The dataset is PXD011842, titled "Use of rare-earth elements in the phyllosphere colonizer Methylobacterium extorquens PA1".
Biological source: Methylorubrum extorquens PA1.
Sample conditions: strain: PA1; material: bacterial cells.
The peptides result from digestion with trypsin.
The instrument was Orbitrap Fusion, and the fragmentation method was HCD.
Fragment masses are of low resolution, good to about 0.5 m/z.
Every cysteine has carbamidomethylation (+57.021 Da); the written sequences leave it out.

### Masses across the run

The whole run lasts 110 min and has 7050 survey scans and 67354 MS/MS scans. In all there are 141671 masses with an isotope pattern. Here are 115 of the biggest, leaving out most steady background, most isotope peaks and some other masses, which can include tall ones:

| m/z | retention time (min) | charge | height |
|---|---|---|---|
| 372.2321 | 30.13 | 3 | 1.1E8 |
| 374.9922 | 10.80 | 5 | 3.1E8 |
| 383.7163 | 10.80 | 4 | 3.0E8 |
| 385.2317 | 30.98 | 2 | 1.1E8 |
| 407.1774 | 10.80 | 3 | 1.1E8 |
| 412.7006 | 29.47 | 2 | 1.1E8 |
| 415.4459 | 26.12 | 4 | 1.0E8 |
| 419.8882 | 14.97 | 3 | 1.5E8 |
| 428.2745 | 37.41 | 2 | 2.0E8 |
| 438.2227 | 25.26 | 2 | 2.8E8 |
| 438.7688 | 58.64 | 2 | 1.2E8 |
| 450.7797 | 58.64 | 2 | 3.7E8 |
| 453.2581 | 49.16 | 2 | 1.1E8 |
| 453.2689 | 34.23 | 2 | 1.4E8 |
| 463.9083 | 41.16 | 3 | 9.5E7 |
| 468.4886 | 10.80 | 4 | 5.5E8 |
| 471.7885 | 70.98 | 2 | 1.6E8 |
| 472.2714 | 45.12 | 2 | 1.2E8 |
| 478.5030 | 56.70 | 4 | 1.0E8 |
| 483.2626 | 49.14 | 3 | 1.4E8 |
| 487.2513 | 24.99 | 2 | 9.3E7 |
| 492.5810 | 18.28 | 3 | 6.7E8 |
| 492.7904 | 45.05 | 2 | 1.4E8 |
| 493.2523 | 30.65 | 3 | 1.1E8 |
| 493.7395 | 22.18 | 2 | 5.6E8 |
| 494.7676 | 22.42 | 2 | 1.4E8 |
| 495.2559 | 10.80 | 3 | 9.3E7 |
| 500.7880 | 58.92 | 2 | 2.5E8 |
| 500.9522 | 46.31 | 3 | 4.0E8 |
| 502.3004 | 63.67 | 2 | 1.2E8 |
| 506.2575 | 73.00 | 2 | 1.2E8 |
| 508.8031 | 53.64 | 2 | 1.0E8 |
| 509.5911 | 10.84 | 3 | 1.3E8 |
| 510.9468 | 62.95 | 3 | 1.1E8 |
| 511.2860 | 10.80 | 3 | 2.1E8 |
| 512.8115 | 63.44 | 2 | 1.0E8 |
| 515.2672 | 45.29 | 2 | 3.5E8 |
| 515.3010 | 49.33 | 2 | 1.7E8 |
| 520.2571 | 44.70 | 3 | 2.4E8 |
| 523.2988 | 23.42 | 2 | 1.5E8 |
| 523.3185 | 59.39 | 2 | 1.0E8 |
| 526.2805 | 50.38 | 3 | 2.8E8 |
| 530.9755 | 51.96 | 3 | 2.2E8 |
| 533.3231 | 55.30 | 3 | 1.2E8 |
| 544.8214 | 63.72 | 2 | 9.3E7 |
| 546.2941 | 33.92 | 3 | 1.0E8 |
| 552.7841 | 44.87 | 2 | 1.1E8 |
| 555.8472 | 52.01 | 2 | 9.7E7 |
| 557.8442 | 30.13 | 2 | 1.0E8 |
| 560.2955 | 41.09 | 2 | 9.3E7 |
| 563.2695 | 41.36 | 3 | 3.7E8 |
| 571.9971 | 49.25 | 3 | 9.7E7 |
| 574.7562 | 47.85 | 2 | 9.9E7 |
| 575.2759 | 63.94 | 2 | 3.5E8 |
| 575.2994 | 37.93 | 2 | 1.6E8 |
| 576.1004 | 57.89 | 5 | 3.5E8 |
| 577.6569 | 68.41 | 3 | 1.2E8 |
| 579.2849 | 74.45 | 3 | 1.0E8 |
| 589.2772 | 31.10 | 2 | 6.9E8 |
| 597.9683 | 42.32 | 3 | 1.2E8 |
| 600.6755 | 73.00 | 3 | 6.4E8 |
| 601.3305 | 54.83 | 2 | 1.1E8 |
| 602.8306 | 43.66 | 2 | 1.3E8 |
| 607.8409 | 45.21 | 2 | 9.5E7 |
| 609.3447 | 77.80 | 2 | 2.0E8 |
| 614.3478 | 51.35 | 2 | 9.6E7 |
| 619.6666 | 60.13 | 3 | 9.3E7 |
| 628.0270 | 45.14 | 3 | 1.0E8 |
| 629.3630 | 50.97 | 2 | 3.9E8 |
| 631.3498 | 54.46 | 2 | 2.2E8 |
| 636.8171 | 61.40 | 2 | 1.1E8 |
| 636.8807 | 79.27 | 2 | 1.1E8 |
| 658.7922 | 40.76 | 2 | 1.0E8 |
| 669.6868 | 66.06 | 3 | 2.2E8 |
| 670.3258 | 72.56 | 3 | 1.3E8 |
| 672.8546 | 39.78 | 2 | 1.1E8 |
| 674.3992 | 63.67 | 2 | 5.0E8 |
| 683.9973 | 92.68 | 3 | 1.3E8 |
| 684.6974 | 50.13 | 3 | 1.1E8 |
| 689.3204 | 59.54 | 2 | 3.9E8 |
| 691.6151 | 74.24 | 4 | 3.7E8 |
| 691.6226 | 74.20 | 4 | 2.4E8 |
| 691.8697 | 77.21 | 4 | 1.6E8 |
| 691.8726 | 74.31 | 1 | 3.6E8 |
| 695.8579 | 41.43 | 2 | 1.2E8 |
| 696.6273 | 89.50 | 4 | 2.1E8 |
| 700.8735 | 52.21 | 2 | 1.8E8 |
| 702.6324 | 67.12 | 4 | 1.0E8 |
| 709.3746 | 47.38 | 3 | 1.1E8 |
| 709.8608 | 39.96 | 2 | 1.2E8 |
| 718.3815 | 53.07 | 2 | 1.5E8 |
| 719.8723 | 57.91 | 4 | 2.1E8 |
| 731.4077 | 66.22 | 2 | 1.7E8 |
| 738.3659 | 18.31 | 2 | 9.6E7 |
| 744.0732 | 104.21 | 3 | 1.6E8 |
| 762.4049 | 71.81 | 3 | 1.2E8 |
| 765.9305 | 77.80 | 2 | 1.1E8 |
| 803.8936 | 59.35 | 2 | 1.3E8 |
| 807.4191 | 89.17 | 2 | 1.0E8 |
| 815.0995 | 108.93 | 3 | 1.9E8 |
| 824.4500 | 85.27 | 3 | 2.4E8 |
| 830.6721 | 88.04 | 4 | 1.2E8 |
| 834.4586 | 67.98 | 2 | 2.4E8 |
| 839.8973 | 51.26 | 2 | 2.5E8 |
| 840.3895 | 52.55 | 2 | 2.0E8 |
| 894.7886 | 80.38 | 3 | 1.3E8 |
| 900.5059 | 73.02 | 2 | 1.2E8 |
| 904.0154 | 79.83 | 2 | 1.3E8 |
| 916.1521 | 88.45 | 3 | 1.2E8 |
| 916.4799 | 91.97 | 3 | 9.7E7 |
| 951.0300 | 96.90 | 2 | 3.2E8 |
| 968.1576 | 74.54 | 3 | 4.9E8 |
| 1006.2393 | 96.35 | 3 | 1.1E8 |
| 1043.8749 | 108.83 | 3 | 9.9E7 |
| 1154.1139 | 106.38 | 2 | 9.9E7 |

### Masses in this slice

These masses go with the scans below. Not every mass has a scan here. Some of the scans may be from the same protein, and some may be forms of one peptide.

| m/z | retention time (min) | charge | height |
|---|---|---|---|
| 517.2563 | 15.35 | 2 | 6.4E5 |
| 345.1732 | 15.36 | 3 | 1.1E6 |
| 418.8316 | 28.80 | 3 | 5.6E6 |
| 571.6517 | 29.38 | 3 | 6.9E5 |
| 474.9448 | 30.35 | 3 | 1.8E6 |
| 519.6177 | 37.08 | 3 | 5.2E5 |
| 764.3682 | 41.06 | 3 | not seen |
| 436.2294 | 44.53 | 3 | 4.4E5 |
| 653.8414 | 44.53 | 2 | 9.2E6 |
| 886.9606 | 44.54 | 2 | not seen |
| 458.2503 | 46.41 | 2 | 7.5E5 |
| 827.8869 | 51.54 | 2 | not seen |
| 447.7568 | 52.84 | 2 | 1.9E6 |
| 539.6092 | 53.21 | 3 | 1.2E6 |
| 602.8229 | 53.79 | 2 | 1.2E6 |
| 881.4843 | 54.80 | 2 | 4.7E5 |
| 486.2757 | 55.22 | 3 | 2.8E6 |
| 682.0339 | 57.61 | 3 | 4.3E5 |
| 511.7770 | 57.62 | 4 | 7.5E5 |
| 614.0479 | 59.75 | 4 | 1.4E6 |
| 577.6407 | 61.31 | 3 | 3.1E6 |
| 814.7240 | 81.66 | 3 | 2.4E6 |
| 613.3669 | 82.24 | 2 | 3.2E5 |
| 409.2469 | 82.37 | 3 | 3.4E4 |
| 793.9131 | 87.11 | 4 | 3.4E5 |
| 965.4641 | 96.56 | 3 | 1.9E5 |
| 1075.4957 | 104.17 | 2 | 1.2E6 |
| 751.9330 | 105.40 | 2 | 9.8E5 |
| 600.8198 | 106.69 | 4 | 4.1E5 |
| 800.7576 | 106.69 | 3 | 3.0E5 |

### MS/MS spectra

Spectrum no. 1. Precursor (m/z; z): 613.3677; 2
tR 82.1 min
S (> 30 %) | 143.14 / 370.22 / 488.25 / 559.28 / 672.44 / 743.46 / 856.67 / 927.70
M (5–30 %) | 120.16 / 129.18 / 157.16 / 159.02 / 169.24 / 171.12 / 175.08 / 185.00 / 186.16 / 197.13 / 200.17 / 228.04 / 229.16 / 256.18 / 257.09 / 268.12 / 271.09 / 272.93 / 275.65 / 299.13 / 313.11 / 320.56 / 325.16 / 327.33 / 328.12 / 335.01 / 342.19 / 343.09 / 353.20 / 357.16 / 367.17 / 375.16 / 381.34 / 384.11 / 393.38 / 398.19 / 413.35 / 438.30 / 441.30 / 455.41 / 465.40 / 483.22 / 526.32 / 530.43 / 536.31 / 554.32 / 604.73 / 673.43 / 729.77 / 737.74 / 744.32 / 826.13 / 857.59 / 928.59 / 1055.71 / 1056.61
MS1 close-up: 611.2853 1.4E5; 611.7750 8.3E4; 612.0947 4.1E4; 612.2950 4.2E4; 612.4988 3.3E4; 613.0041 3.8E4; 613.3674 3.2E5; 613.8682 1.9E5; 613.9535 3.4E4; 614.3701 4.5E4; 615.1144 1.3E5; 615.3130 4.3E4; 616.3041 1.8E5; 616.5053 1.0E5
Best match: GIGAAIALALAER (almost certain, 99%)
From: Putative short-chain dehydrogenase/reductase SDR (TK0001_2285, A0A2N9ANE0, Methylorubrum extorquens)
Fragment matches: a2 143.14; y1-H2O 157.16; b2 171.12; y1 175.08; a3 200.17; b3 228.04; a4 271.09; b4 299.13; a5 342.19; b5-NH3 353.20; y3-H2O 357.16; b5 370.22; y3 375.16; y9-H2O++ or a6 455.41; b6-H2O 465.40; b6 483.22; y4 488.25; b7-H2O 536.31; b7 554.32; y5 559.28; y6 672.44; y6 isotope 673.43; y7 743.46; y7 isotope 744.32; y8 856.67; y8 isotope 857.59; y9 927.70; y9 isotope 928.59; y11 1055.71; y11 isotope 1056.61

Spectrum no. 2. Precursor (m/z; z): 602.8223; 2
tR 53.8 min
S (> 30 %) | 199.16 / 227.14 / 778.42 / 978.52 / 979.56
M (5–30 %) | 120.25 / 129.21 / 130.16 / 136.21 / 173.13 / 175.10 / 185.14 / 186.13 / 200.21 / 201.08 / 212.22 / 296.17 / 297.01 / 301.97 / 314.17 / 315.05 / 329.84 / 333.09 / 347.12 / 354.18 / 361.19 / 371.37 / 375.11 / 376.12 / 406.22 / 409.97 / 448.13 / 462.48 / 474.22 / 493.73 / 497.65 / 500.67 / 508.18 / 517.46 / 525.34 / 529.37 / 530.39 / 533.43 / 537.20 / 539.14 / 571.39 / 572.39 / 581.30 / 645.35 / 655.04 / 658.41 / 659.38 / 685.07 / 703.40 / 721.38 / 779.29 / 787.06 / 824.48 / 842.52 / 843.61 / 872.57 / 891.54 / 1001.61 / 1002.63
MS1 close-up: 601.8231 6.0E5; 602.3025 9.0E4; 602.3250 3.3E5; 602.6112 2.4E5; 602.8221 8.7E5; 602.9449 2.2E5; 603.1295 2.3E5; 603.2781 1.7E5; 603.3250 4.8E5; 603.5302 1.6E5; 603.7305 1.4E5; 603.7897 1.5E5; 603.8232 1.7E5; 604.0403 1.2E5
Best match: IISIGSCLGER (almost certain, 99%)
From: Putative short-chain dehydrogenase/reductase SDR (TK0001_2285, A0A2N9ANE0, Methylorubrum extorquens)
Fragment matches: y1 175.10; a2 199.16; b2 227.14; b3-H2O 296.17; b3 314.17; y3 361.19; y4 474.22; b6 571.39; a7 or y6-H2O 703.40; y6 721.38; y7 778.42; y7 isotope 779.29; y8 891.54; y9 978.52; y9 isotope 979.56

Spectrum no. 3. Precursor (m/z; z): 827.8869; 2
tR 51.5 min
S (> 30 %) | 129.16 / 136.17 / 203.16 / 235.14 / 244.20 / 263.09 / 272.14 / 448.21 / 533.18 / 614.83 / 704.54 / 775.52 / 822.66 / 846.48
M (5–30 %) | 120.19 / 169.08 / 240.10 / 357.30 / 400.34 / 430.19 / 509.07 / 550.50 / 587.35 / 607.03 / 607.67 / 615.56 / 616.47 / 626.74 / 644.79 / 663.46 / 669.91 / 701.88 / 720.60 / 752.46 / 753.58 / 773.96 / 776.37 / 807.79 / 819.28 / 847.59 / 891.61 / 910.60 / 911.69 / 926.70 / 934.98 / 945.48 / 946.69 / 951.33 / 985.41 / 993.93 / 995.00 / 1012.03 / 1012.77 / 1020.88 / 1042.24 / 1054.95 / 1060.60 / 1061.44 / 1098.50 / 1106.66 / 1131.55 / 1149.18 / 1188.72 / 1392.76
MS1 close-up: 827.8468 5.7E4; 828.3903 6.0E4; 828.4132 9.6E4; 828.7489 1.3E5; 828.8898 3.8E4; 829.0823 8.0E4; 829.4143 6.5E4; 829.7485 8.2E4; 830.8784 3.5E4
Best match: YVFGGADVAAGNCTPR (almost certain, 99%)
From: L,D-TPase catalytic domain-containing protein (TK0001_0471, A0A2N9AIC9, Methylorubrum extorquens)
Fragment matches: imm(F) 120.19; a2 235.14; b2 263.09; y2 272.14; y4 533.18; y6 704.54; y7 775.52; y7 isotope 776.37; y8 846.48; y8 isotope 847.59; y9 945.48; b10 951.33; y10 1060.60; y11 1131.55; y12 1188.72; y14 1392.76

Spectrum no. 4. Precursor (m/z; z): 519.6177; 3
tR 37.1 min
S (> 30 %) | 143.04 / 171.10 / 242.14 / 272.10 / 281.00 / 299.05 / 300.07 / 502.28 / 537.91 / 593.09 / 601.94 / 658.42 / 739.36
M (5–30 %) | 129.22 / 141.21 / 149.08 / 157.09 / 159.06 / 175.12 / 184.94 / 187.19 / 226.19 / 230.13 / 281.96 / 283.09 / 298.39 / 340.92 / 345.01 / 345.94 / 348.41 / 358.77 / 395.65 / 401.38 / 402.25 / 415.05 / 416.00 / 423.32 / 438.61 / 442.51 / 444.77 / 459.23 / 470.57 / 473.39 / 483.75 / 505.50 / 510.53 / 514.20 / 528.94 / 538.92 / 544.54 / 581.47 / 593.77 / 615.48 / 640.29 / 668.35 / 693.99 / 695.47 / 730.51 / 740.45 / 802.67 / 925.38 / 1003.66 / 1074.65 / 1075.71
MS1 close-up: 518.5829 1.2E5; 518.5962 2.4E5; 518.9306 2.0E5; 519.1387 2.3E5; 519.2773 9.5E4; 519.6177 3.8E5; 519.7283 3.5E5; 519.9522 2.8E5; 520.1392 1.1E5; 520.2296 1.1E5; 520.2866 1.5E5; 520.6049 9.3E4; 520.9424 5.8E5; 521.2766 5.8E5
Best match: GLAIQADSADAAAVKR (almost certain, 99%)
From: Putative short-chain dehydrogenase/reductase SDR (TK0001_2285, A0A2N9ANE0, Methylorubrum extorquens)
Fragment matches: a2 143.04; y1-H2O 157.09; b2 171.10; y1 175.12; b3 242.14; y8++ 401.38; y9++ 444.77; y4 473.39; y10++ 502.28; y11++ 537.91; y5 544.54; y12++ 601.94; y6 615.48; y13++ 658.42; y14++ 693.99; y7 730.51; y10 1003.66; y11 1074.65

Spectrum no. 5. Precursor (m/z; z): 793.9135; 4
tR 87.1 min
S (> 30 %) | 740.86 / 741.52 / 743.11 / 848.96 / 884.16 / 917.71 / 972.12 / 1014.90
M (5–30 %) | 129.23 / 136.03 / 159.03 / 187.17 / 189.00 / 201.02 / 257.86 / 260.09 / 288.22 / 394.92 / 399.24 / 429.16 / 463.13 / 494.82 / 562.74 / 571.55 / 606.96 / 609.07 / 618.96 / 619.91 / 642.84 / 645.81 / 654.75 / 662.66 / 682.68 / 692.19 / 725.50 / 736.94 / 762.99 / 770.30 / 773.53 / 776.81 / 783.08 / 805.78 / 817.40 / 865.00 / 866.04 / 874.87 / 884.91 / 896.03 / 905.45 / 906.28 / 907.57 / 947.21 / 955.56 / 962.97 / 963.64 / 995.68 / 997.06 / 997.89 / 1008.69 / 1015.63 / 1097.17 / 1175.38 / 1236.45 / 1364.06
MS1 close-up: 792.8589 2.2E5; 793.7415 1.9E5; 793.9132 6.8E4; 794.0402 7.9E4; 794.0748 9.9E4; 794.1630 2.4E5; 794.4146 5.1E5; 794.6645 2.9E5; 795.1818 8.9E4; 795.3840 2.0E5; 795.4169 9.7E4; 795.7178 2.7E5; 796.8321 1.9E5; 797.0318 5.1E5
Best match: MGAYTGPRPFVADLSEPFLGRLPEGPELR (almost certain, 99%)
From: Uncharacterized protein (KEC54_13050, A0AAX3WLG6, Methylorubrum extorquens)
Fragment matches: imm(Y) 136.03; b2 189.00; y4++ 257.86; b3 260.09; y2 288.22; y3-H2O or y7++ 399.24; y5 571.55; y11++ 618.96; b13++ 682.68; y13++ 740.86; b15-H2O++ 773.53; y14++ 805.78; b8-NH3 817.40; y15++ 848.96; y23+++ 865.00; y24+++ 884.16; y16++ 905.45; y25+++ 917.71; y17++ 962.97; y26+++ 972.12; y27+++ 995.68; y28+++ 1014.90

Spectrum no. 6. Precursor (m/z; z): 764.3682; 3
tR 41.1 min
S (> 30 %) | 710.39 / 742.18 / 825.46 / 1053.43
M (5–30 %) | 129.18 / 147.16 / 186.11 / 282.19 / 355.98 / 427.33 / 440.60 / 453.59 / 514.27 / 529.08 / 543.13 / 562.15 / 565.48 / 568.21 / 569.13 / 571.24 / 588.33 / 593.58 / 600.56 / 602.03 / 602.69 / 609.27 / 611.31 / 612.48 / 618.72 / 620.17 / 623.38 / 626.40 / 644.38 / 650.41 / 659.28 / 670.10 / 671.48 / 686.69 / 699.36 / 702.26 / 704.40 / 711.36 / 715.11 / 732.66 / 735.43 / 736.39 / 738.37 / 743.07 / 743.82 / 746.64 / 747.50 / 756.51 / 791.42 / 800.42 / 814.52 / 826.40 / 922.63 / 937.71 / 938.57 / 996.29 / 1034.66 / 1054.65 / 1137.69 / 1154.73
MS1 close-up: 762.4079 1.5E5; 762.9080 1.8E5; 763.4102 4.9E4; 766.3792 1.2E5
Best match: none found

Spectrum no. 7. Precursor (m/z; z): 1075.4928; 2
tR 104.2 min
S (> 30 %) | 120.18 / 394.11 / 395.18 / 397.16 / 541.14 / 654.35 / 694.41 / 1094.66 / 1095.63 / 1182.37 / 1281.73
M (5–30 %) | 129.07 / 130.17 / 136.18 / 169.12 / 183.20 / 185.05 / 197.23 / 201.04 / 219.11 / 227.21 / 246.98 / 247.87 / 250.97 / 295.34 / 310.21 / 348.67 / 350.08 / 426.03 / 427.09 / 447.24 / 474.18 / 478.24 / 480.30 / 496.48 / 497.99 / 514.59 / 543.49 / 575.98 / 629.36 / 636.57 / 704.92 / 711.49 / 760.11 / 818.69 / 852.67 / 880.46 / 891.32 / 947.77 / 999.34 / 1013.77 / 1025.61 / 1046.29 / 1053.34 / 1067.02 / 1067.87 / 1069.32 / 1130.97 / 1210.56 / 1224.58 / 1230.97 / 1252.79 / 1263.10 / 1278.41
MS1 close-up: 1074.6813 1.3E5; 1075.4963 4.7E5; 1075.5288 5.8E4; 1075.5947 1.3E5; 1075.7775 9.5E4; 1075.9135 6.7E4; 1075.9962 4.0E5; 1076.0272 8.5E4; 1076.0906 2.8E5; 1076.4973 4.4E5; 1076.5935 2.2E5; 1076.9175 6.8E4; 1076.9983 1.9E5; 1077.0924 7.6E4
Best match: DMFFLSTVDPDGMPTVSYK (almost certain, 99%)
From: Putative pyridoxamine 5'-phosphate oxidase, putative flavin-nucleotide-binding protein (TK0001_0051, A0A2N9AH12, Methylorubrum extorquens)
Fragment matches: imm(F) 120.18; y1-H2O 129.07; imm(Y) 136.18; a2 219.11; b2 246.98; y2 310.21; b3 394.11; b3 isotope 395.18; y3 397.16; y4-H2O 478.24; y4 496.48; b4 541.14; b5 654.35; y6 694.41; y10 1094.66; y10 isotope 1095.63

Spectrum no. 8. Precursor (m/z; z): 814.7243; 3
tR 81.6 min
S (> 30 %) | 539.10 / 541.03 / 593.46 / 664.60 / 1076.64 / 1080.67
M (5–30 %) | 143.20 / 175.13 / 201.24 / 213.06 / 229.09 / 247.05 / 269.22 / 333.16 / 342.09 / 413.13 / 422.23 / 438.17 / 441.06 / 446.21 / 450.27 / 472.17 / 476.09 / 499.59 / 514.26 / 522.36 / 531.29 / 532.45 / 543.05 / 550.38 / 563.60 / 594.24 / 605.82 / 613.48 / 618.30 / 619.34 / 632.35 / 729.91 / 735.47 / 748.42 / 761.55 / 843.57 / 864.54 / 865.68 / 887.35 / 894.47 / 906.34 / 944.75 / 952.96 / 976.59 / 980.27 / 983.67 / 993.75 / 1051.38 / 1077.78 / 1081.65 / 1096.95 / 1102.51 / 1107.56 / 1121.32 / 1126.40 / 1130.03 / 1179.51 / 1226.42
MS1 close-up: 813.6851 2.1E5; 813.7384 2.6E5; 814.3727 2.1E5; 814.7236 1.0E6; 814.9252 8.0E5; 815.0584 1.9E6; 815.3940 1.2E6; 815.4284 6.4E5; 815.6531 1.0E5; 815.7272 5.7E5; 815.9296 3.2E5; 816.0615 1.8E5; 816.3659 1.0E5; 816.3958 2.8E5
Best match: LDEDWVHETIQPDEAAFIASR (almost certain, 99%)
From: Putative pyridoxamine 5'-phosphate oxidase, putative flavin-nucleotide-binding protein (TK0001_0051, A0A2N9AH12, Methylorubrum extorquens)
Fragment matches: y1 175.13; a2 201.24; y3 333.16; y4 446.21; y10++ 539.10; b9++ 563.60; y5 593.46; y6 664.60; y7 735.47; y8 864.54; y8 isotope 865.68; y10 1076.64; y10 isotope 1077.78; y19++ or b9-H2O 1107.56

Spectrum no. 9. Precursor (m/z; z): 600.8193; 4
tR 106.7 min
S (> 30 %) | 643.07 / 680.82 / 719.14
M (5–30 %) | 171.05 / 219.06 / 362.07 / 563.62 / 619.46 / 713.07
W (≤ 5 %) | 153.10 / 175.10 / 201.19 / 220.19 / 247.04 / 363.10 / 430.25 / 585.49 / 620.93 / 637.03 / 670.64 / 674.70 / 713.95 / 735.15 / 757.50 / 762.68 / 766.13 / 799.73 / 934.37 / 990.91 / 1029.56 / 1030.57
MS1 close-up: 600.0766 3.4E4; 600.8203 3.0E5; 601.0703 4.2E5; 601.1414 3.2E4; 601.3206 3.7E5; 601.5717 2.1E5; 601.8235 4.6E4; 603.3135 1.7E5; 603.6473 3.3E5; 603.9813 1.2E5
Best match: DMDIATREEVDVLRDLVAALR (almost certain, 99%)
From: Accessory factor UbiK family protein (BK022_25400, A0A1S1P0E7, Methylorubrum extorquens)
Fragment matches: y3-H2O++ 171.05; y1 175.10; a2 219.06; b2 247.04; b3 362.07; b3 isotope 363.10; y4 430.25; y10++ 563.62; y15+++ 585.49; y16+++ 619.46; y11++ 620.93; y17+++ 643.07; y12++ 670.64; y18+++ 680.82; y19+++ 719.14

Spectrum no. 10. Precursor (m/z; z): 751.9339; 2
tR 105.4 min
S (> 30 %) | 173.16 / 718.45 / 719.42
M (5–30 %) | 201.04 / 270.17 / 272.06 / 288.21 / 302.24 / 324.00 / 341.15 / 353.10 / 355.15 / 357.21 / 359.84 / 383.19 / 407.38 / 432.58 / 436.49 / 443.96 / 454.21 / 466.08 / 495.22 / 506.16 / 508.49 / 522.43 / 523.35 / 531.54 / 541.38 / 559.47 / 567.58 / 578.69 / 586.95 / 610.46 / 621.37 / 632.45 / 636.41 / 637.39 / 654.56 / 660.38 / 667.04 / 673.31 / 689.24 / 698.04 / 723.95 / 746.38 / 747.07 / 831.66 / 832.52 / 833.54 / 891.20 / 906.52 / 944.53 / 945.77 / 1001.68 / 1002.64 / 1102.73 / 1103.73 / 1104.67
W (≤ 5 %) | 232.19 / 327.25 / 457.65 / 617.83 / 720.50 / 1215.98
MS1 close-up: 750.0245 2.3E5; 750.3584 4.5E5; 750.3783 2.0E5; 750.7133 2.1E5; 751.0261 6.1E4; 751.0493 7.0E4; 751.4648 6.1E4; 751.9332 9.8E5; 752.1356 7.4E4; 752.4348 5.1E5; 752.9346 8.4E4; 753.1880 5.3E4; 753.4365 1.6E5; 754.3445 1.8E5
Best match: SLSLTGLLPLFEGR (almost certain, 99%)
From: Putative haloacid dehalogenase family hydrolase (TK0001_2431, A0A2N9AP07, Methylorubrum extorquens)
Fragment matches: a2 173.16; y2 232.19; b3-H2O 270.17; b3 288.21; b4-H2O 383.19; y4 508.49; a6 531.54; b6-H2O 541.38; b6 559.47; y5 621.37; b7-H2O 654.56; y6 718.45; y6 isotope 719.42; y7 831.66; y9 1001.68; y10 1102.73

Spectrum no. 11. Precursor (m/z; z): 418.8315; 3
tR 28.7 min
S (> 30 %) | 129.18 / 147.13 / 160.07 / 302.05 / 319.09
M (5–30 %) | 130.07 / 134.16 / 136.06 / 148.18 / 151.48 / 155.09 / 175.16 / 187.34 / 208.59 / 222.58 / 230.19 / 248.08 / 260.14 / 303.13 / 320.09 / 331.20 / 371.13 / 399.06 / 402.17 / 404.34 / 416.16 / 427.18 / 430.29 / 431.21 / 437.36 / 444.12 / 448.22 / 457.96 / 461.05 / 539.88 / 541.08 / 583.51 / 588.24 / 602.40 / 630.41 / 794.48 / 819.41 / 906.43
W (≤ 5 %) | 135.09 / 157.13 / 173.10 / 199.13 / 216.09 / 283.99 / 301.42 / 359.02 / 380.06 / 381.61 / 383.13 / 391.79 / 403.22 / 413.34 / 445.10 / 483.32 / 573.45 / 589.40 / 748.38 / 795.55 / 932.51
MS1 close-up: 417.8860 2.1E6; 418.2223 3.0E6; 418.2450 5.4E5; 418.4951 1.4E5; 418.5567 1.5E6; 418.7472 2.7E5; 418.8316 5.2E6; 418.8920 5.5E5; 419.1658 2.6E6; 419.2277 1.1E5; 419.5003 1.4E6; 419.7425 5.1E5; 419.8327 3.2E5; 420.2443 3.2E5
Best match: none found

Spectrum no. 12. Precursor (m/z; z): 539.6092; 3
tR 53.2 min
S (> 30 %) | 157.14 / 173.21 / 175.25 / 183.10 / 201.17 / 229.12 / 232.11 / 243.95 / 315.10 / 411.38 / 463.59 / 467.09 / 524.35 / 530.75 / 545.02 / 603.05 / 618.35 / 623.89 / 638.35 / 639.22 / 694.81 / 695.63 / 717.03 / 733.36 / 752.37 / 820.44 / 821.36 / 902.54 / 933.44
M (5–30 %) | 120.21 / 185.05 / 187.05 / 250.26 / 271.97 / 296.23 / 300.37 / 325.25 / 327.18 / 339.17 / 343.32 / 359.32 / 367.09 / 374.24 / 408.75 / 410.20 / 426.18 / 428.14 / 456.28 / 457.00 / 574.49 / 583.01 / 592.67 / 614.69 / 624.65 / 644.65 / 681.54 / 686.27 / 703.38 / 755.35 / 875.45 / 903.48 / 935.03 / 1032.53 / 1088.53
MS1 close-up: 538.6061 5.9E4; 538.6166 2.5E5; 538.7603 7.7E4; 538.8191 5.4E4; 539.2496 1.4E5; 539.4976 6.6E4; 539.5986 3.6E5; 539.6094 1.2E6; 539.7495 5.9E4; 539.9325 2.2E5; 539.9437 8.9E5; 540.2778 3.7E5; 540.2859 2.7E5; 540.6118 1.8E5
Best match: LDLAGDVISDEDKAR (almost certain, 99%)
From: Putative pyridoxamine 5'-phosphate oxidase, putative flavin-nucleotide-binding protein (TK0001_0051, A0A2N9AH12, Methylorubrum extorquens)
Fragment matches: y1-H2O 157.14; y1 175.25; a2 201.17; b2 229.12; y3 374.24; y12+++ 426.18; y13+++ 463.59; y8++ 467.09; y10++ 574.49; y11++ 603.05; y5 618.35; y12++ 638.35; y13++ 694.81; y6 733.36; y14++ 752.37; y7 820.44; y7 isotope 821.36; y8 933.44; y9 1032.53

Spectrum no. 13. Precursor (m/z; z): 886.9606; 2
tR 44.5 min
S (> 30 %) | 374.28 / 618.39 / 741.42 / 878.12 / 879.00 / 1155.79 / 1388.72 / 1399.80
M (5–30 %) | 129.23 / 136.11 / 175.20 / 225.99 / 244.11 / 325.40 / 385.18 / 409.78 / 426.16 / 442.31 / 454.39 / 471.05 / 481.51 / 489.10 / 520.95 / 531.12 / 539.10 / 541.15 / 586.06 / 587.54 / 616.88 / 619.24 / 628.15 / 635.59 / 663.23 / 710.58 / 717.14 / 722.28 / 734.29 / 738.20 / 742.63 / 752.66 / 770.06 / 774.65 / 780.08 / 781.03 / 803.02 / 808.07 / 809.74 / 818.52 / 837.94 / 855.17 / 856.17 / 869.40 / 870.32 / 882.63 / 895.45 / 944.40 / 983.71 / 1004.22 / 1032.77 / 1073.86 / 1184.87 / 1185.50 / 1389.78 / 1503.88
Against scan 12, the neutral mass is about 156.10 Da heavier. The peaks in common include scan 12's y1, y3, y5 and y14++. Shifted by that mass: scan 12's b2 to 385.18 (b3 here).
Best match: RLDLAGDVISDEDKAR (almost certain, 99%)
From: Putative pyridoxamine 5'-phosphate oxidase, putative flavin-nucleotide-binding protein (TK0001_0051, A0A2N9AH12, Methylorubrum extorquens)
Fragment matches: a1 129.23; y1 175.20; y3 374.28; b3 385.18; b10++ 520.95; y5 618.39; y5 isotope 619.24; b7 741.42; y14++ 752.66; prec-H2O++ 878.12; b11 1155.79; y13 1388.72; y13 isotope 1389.78; b13 1399.80; y14 1503.88

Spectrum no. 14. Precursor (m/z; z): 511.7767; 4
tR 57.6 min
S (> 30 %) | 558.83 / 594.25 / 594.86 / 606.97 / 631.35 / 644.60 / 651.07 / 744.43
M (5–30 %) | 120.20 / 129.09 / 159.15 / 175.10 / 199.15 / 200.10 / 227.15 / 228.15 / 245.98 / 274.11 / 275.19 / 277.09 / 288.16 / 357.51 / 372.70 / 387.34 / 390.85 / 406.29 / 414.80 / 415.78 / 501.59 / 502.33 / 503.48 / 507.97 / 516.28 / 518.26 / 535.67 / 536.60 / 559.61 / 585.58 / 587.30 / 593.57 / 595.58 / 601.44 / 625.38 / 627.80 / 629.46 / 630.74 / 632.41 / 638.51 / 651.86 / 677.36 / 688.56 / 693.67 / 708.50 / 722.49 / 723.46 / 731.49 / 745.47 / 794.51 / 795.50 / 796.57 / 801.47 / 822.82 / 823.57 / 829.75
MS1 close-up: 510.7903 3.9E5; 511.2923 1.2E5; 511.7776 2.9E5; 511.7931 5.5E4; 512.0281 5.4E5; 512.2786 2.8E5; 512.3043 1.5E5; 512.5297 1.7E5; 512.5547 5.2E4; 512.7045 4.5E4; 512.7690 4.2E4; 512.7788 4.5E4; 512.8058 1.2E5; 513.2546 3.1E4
Best match: LIRDMDIATREEVDVLR (almost certain, 99%)
From: Accessory factor UbiK family protein (BK022_25400, A0A1S1P0E7, Methylorubrum extorquens)
Fragment matches: y1 175.10; a2 199.15; b2 227.15; y2 288.16; b6++ 372.70; y3 387.34; y4 502.33; y4 isotope 503.48; y9++ 558.83; b10++ 593.57; y10++ 594.25; y5 601.44; y15+++ 606.97; b5 629.46; y16+++ 644.60; y11++ 651.07; y12++ 708.50; b12++ 722.49; b6 744.43; b6 isotope 745.47

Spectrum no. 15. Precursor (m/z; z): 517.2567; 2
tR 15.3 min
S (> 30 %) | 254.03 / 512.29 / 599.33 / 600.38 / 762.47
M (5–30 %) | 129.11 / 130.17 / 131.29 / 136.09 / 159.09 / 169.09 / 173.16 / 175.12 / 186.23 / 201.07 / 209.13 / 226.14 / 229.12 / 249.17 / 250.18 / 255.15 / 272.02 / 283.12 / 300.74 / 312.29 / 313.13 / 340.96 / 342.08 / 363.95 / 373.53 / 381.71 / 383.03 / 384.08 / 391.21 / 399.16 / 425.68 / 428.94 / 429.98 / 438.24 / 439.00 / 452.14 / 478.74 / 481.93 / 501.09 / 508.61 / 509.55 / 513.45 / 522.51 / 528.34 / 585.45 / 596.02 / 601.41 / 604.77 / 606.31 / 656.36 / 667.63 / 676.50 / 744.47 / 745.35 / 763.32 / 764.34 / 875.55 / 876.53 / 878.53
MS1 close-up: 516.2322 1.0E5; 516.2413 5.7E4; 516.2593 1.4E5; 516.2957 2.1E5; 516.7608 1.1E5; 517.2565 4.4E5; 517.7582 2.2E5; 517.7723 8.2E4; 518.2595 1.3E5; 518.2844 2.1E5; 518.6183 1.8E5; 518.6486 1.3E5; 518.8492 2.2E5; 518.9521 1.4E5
Best match: ASLYSEAHR (almost certain, 99%)
From: Putative pyridoxamine 5'-phosphate oxidase, putative flavin-nucleotide-binding protein (TK0001_0051, A0A2N9AH12, Methylorubrum extorquens)
Fragment matches: imm(Y) 136.09; b2 159.09; y1 175.12; b3-H2O 254.03; b3 272.02; y2 312.29; y6++ 381.71; y3 383.03; y7++ 438.24; y8++ 481.93; prec-H2O++ 508.61; y4 512.29; y4 isotope 513.45; y5 599.33; y5 isotope 600.38; y6-H2O 744.47; y6-NH3 745.35; y6 762.47; y6 isotope 763.32; y7 875.55

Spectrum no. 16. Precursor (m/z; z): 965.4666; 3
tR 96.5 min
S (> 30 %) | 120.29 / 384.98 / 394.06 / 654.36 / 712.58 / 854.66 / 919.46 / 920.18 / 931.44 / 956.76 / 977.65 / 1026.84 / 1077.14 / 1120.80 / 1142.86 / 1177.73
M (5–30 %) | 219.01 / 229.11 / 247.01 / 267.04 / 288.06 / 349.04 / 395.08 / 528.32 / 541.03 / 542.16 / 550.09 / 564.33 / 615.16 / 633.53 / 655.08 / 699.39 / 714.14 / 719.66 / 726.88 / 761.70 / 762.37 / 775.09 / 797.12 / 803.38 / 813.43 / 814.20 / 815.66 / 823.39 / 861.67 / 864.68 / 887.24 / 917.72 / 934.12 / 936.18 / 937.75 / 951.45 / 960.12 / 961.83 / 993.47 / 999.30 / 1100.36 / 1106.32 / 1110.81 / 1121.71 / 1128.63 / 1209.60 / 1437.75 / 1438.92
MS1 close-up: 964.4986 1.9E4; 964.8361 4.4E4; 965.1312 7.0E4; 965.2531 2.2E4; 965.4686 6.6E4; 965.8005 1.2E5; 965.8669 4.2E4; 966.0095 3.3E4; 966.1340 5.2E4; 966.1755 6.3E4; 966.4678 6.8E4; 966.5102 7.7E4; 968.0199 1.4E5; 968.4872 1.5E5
Best match: DMFFLSTVDPDGMPTVSYKGGPTGFVK via the M+1 peak (highly likely, 90%)
From: Putative pyridoxamine 5'-phosphate oxidase, putative flavin-nucleotide-binding protein (TK0001_0051, A0A2N9AH12, Methylorubrum extorquens)
Fragment matches: imm(F) 120.29; a2 219.01; b2-H2O or y2-NH3 229.11; b2 247.01; b3 394.06; b3 isotope 395.08; b4 541.03; b5 654.36; y14++ or b13-H2O++ 719.66; y8 762.37; y16++ 813.43; y18++ 919.46; b18-H2O++ 993.47; y20++ 1026.84; y21++ 1077.14; y22++ 1120.80; y14 1437.75; y14 isotope 1438.92

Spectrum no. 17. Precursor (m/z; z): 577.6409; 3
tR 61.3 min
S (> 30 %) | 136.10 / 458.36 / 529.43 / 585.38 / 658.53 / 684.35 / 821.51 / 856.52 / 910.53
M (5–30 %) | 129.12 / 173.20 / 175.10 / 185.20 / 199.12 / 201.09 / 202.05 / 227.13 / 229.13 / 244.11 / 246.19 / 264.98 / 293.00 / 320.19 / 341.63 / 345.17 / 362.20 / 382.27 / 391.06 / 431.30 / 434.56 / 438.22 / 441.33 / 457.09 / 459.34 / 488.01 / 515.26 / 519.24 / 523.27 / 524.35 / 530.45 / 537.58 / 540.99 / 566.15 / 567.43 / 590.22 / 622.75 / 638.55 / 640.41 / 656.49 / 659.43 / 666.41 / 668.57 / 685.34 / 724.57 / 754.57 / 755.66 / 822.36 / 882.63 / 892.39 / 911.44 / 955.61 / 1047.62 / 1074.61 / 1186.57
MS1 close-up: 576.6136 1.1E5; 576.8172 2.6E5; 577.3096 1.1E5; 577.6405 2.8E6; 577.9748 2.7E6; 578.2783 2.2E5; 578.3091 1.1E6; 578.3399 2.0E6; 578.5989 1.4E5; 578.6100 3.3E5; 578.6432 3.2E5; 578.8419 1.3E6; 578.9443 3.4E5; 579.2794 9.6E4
Best match: EGRLEVPEYEALVAR (almost certain, 99%)
From: Putative pyridoxamine 5'-phosphate oxidase, putative flavin-nucleotide-binding protein (TK0001_0051, A0A2N9AH12, Methylorubrum extorquens)
Fragment matches: imm(Y) 136.10; y3++ 173.20; y1 175.10; y2 246.19; y3 345.17; b7-H2O++ 382.27; b4-H2O 438.22; y4-NH3 441.33; y4 458.36; y4 isotope 459.34; y5 529.43; y5 isotope 530.45; b9++ 537.58; b5-H2O 567.43; b5 585.38; y11++ 638.55; y6-H2O 640.41; y6 658.53; y6 isotope 659.43; b6-H2O 666.41; b6 684.35; b6 isotope 685.34; y7 821.51; y7 isotope 822.36; b8 910.53; b8 isotope 911.44; y9 1047.62

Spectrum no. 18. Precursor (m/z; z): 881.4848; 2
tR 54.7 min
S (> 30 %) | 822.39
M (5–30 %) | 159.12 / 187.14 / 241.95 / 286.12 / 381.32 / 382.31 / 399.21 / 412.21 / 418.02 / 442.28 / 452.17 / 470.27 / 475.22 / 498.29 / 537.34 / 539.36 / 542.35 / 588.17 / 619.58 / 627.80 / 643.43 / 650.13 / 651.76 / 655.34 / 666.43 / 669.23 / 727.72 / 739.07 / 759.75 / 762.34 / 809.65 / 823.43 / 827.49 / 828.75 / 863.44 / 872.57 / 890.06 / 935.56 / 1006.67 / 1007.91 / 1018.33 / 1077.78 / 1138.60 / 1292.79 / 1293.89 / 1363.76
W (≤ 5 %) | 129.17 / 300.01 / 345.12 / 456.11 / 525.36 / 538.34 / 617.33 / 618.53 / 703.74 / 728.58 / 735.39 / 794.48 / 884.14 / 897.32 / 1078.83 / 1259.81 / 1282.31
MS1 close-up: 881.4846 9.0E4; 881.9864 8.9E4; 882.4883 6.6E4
Best match: SVVLASQAAIPHLGEGGR (almost certain, 99%)
From: Putative short-chain dehydrogenase/reductase SDR (TK0001_2285, A0A2N9ANE0, Methylorubrum extorquens)
Fragment matches: a2 159.12; b2 187.14; b3 286.12; b4-H2O 381.32; b4 399.21; y4 418.02; a5 442.28; b5-H2O 452.17; b5 470.27; y5 475.22; y6 588.17; y15++ 739.07; y8 822.39; y8 isotope 823.43; b9 827.49; prec-H2O++ 872.57; y9 935.56; y10 1006.67; y11 1077.78; y11 isotope 1078.83; a13 1259.81; y13 1292.79; y13 isotope 1293.89; y14 1363.76

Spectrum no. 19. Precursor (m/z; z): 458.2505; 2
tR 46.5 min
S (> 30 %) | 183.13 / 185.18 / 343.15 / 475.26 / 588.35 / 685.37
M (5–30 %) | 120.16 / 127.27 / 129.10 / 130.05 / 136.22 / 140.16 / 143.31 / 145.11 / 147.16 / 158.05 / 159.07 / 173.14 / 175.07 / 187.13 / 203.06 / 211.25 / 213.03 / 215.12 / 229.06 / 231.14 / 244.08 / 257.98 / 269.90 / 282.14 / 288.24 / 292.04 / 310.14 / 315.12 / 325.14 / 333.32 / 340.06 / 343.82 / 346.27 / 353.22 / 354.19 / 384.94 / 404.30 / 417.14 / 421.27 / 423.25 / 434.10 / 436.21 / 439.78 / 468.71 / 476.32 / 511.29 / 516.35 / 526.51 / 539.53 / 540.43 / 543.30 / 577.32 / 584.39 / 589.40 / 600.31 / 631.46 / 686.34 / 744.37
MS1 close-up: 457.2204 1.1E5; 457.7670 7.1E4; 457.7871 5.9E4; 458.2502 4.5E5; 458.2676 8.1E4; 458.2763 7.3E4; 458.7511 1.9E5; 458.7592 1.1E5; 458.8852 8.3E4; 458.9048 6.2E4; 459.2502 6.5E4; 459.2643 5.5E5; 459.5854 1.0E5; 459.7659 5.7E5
Best match: ETPLAAWK (almost certain, 98%)
From: Putative pyridoxamine 5'-phosphate oxidase, putative flavin-nucleotide-binding protein (TK0001_0051, A0A2N9AH12, Methylorubrum extorquens)
Fragment matches: y1-H2O 129.10; y1 147.16; imm(W) 159.07; a2 203.06; b2-H2O 213.03; b2 231.14; b3-H2O 310.14; y2-H2O 315.12; y2 333.32; y6++ 343.15; y3 404.30; b4-H2O 423.25; y4 475.26; y4 isotope 476.32; y5 588.35; y5 isotope 589.40; y6 685.37; y6 isotope 686.34

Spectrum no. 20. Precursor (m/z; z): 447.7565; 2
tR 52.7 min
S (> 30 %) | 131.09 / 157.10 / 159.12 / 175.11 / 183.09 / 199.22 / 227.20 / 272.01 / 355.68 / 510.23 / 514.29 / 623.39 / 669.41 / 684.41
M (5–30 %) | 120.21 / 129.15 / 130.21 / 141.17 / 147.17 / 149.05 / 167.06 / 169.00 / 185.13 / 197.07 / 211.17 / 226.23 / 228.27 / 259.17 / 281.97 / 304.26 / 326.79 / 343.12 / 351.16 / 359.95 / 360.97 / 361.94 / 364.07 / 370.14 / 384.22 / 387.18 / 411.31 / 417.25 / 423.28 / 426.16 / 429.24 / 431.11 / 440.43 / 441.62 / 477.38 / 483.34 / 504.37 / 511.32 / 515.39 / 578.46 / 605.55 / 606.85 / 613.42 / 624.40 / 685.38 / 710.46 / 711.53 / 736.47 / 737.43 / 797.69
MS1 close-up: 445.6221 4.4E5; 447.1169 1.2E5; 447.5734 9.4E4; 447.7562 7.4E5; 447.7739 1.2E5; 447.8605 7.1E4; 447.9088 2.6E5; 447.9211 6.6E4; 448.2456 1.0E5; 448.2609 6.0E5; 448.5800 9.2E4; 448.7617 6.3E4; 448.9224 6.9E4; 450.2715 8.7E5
Best match: SALLSFTR (almost certain, 99%)
From: Putative short-chain dehydrogenase/reductase SDR (TK0001_2285, A0A2N9ANE0, Methylorubrum extorquens)
Fragment matches: imm(F) 120.21; a2 131.09; b2-H2O 141.17; y1-H2O 157.10; b2 159.12; y1 175.11; y2-NH3 259.17; y3 423.28; y4 510.23; y4 isotope 511.32; y5 623.39; y5 isotope 624.40; y6 736.47

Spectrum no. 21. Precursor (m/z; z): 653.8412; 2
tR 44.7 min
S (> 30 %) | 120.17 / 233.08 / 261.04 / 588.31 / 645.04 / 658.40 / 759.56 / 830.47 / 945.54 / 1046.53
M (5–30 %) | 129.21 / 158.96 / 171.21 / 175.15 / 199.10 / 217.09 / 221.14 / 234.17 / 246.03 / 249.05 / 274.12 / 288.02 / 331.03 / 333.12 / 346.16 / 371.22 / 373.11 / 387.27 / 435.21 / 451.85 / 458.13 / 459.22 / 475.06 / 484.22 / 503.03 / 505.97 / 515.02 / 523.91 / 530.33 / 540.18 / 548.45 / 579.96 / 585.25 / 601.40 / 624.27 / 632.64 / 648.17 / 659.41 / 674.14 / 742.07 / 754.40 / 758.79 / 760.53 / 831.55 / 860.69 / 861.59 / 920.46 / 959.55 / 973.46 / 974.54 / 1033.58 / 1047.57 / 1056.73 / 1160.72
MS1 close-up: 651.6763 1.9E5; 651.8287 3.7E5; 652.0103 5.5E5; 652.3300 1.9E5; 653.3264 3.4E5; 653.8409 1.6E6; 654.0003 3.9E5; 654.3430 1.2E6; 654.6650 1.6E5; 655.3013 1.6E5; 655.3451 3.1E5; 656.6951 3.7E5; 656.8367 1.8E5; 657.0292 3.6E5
Best match: LFTDATGAAQGVR (almost certain, 99%)
From: Accessory factor UbiK family protein (BK022_25400, A0A1S1P0E7, Methylorubrum extorquens)
Fragment matches: imm(F) 120.17; y1 175.15; a2 233.08; b2 261.04; y2 274.12; y3 331.03; y8-H2O++ 371.22; y4 or b4-H2O 459.22; y11-H2O++ 515.02; y11++ 523.91; y5 or b5-H2O 530.33; b5 548.45; y12-H2O++ 588.31; y6 601.40; prec-H2O++ 645.04; y7 658.40; y7 isotope 659.41; y8 759.56; y8 isotope 760.53; y9 830.47; y9 isotope 831.55; y10 945.54; b10-NH3 959.55; b11 1033.58; y11 1046.53; y11 isotope 1047.57

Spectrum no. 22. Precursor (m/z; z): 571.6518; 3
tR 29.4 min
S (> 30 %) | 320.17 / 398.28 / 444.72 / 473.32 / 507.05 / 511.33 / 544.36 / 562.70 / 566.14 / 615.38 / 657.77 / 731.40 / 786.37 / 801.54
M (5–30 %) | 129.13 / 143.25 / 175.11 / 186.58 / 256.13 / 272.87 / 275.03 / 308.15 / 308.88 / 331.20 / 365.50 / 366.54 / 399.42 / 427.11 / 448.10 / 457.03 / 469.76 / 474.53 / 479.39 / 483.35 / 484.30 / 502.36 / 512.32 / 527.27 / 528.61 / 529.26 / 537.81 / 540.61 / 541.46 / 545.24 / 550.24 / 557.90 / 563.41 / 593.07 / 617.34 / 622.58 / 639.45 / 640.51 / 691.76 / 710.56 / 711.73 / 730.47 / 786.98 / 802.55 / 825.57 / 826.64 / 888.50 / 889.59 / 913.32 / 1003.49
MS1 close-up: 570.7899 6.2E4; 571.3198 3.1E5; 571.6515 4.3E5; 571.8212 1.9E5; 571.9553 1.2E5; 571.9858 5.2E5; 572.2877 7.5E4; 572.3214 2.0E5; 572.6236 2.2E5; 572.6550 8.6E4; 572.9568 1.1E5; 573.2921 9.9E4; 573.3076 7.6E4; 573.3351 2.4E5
Relative to scan 4, this peptide measures about 156.10 Da heavier. The peaks in common include scan 4's y4, y5, y6, y7, y9++, y10, y10++ and y11++. Moved by the same mass: scan 4's b3 to 398.28 (b4 here).
Best match: RGLAIQADSADAAAVKR (almost certain, 99%)
From: Putative short-chain dehydrogenase/reductase SDR (TK0001_2285, A0A2N9ANE0, Methylorubrum extorquens)
Fragment matches: a1 129.13; y1 175.11; y5++ 272.87; b6++ 320.17; b4 398.28; b4 isotope 399.42; y9++ 444.72; y4 473.32; a5 or b10-H2O++ 483.35; y10++ 502.36; b5 511.33; b5 isotope 512.32; y11++ 537.81; y5 544.36; y5 isotope 545.24; y6 615.38; b6 639.45; b7 710.56; y7 730.47; y8 801.54; y8 isotope 802.55; b8 825.57; y9 888.50; y10 1003.49

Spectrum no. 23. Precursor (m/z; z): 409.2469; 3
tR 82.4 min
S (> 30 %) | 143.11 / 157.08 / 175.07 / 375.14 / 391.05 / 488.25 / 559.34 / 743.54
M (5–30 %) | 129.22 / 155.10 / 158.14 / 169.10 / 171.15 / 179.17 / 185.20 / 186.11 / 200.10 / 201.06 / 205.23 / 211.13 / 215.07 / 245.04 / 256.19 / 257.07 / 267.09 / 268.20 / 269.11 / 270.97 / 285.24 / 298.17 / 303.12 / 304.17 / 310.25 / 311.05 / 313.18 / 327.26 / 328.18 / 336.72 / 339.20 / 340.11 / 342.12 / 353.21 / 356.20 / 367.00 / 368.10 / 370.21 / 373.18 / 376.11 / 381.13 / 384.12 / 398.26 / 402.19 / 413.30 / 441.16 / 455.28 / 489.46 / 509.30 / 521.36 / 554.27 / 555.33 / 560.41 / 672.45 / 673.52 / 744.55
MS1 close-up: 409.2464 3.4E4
Same neutral mass as scan 1, in a different charge state and at about the same time. The peaks in common include scan 1's b5, b7, y1, y3, y4, y5, y6 and y7.
Best match: GIGAAIALALAER (almost certain, 99%)
From: Putative short-chain dehydrogenase/reductase SDR (TK0001_2285, A0A2N9ANE0, Methylorubrum extorquens)
Fragment matches: a2 143.11; y1-H2O 157.08; b2 171.15; y1 175.07; y2 304.17; y6++ 336.72; b5 370.21; y3 375.14; y3 isotope 376.11; y4 488.25; b7 554.27; y5 559.34; y5 isotope 560.41; y6 672.45; y7 743.54; y7 isotope 744.55

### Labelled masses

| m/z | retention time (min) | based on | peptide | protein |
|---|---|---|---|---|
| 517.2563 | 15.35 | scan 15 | ASLYSEAHR | Putative pyridoxamine 5'-phosphate oxidase, putative flavin-nucleotide-binding protein (A0A2N9AH12) |
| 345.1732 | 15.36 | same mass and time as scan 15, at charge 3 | ASLYSEAHR | Putative pyridoxamine 5'-phosphate oxidase, putative flavin-nucleotide-binding protein (A0A2N9AH12) |
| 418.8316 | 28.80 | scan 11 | unknown | - |
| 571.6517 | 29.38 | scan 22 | RGLAIQADSADAAAVKR | Putative short-chain dehydrogenase/reductase SDR (A0A2N9ANE0) |
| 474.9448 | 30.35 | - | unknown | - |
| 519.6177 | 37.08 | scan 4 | GLAIQADSADAAAVKR | Putative short-chain dehydrogenase/reductase SDR (A0A2N9ANE0) |
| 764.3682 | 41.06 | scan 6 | unknown | - |
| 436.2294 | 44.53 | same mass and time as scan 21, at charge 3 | LFTDATGAAQGVR | Accessory factor UbiK family protein (A0A1S1P0E7) |
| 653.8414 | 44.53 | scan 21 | LFTDATGAAQGVR | Accessory factor UbiK family protein (A0A1S1P0E7) |
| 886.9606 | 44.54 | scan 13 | RLDLAGDVISDEDKAR | Putative pyridoxamine 5'-phosphate oxidase, putative flavin-nucleotide-binding protein (A0A2N9AH12) |
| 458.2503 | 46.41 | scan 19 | ETPLAAWK | Putative pyridoxamine 5'-phosphate oxidase, putative flavin-nucleotide-binding protein (A0A2N9AH12) |
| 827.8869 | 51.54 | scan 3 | YVFGGADVAAGNCTPR | L,D-TPase catalytic domain-containing protein (A0A2N9AIC9) |
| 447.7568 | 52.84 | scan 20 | SALLSFTR | Putative short-chain dehydrogenase/reductase SDR (A0A2N9ANE0) |
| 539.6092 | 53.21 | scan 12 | LDLAGDVISDEDKAR | Putative pyridoxamine 5'-phosphate oxidase, putative flavin-nucleotide-binding protein (A0A2N9AH12) |
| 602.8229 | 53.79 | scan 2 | IISIGSCLGER | Putative short-chain dehydrogenase/reductase SDR (A0A2N9ANE0) |
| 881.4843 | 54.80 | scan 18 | SVVLASQAAIPHLGEGGR | Putative short-chain dehydrogenase/reductase SDR (A0A2N9ANE0) |
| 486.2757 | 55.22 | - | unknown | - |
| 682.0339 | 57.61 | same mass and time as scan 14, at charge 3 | LIRDMDIATREEVDVLR | Accessory factor UbiK family protein (A0A1S1P0E7) |
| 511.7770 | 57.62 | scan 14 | LIRDMDIATREEVDVLR | Accessory factor UbiK family protein (A0A1S1P0E7) |
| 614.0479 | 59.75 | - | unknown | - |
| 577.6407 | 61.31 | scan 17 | EGRLEVPEYEALVAR | Putative pyridoxamine 5'-phosphate oxidase, putative flavin-nucleotide-binding protein (A0A2N9AH12) |
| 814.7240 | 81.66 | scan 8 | LDEDWVHETIQPDEAAFIASR | Putative pyridoxamine 5'-phosphate oxidase, putative flavin-nucleotide-binding protein (A0A2N9AH12) |
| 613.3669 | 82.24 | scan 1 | GIGAAIALALAER | Putative short-chain dehydrogenase/reductase SDR (A0A2N9ANE0) |
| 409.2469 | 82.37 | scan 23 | GIGAAIALALAER | Putative short-chain dehydrogenase/reductase SDR (A0A2N9ANE0) |
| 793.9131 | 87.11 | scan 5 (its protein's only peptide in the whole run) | MGAYTGPRPFVADLSEPFLGRLPEGPELR | Uncharacterized protein (A0AAX3WLG6) (rests on one peptide) |
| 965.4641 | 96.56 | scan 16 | DMFFLSTVDPDGMPTVSYKGGPTGFVK via the M+1 peak | Putative pyridoxamine 5'-phosphate oxidase, putative flavin-nucleotide-binding protein (A0A2N9AH12) |
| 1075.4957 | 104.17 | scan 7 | DMFFLSTVDPDGMPTVSYK | Putative pyridoxamine 5'-phosphate oxidase, putative flavin-nucleotide-binding protein (A0A2N9AH12) |
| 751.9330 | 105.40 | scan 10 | SLSLTGLLPLFEGR | Putative haloacid dehalogenase family hydrolase (A0A2N9AP07) |
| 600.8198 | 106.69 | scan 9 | DMDIATREEVDVLRDLVAALR | Accessory factor UbiK family protein (A0A1S1P0E7) |
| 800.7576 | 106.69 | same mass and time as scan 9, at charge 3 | DMDIATREEVDVLRDLVAALR | Accessory factor UbiK family protein (A0A1S1P0E7) |

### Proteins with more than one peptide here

- Scans 1, 2, 4, 18, 20, 22 and 23: 6 peptides of Putative short-chain dehydrogenase/reductase SDR (TK0001_2285, A0A2N9ANE0, Methylorubrum extorquens). These scans cover residues 17-29, 57-73, 118-146 and 160-167 of its 246 residues.
- Scans 7, 8, 12, 13, 15, 16, 17 and 19: 8 peptides of Putative pyridoxamine 5'-phosphate oxidase, putative flavin-nucleotide-binding protein (TK0001_0051, A0A2N9AH12, Methylorubrum extorquens). These scans cover residues 2-10, 25-72, 173-196 and 200-214 of its 217 residues.
- Scans 9, 14 and 21: 3 peptides of Accessory factor UbiK family protein (BK022_25400, A0A1S1P0E7, Methylorubrum extorquens). These scans cover residues 14-26 and 40-63 of its 93 residues.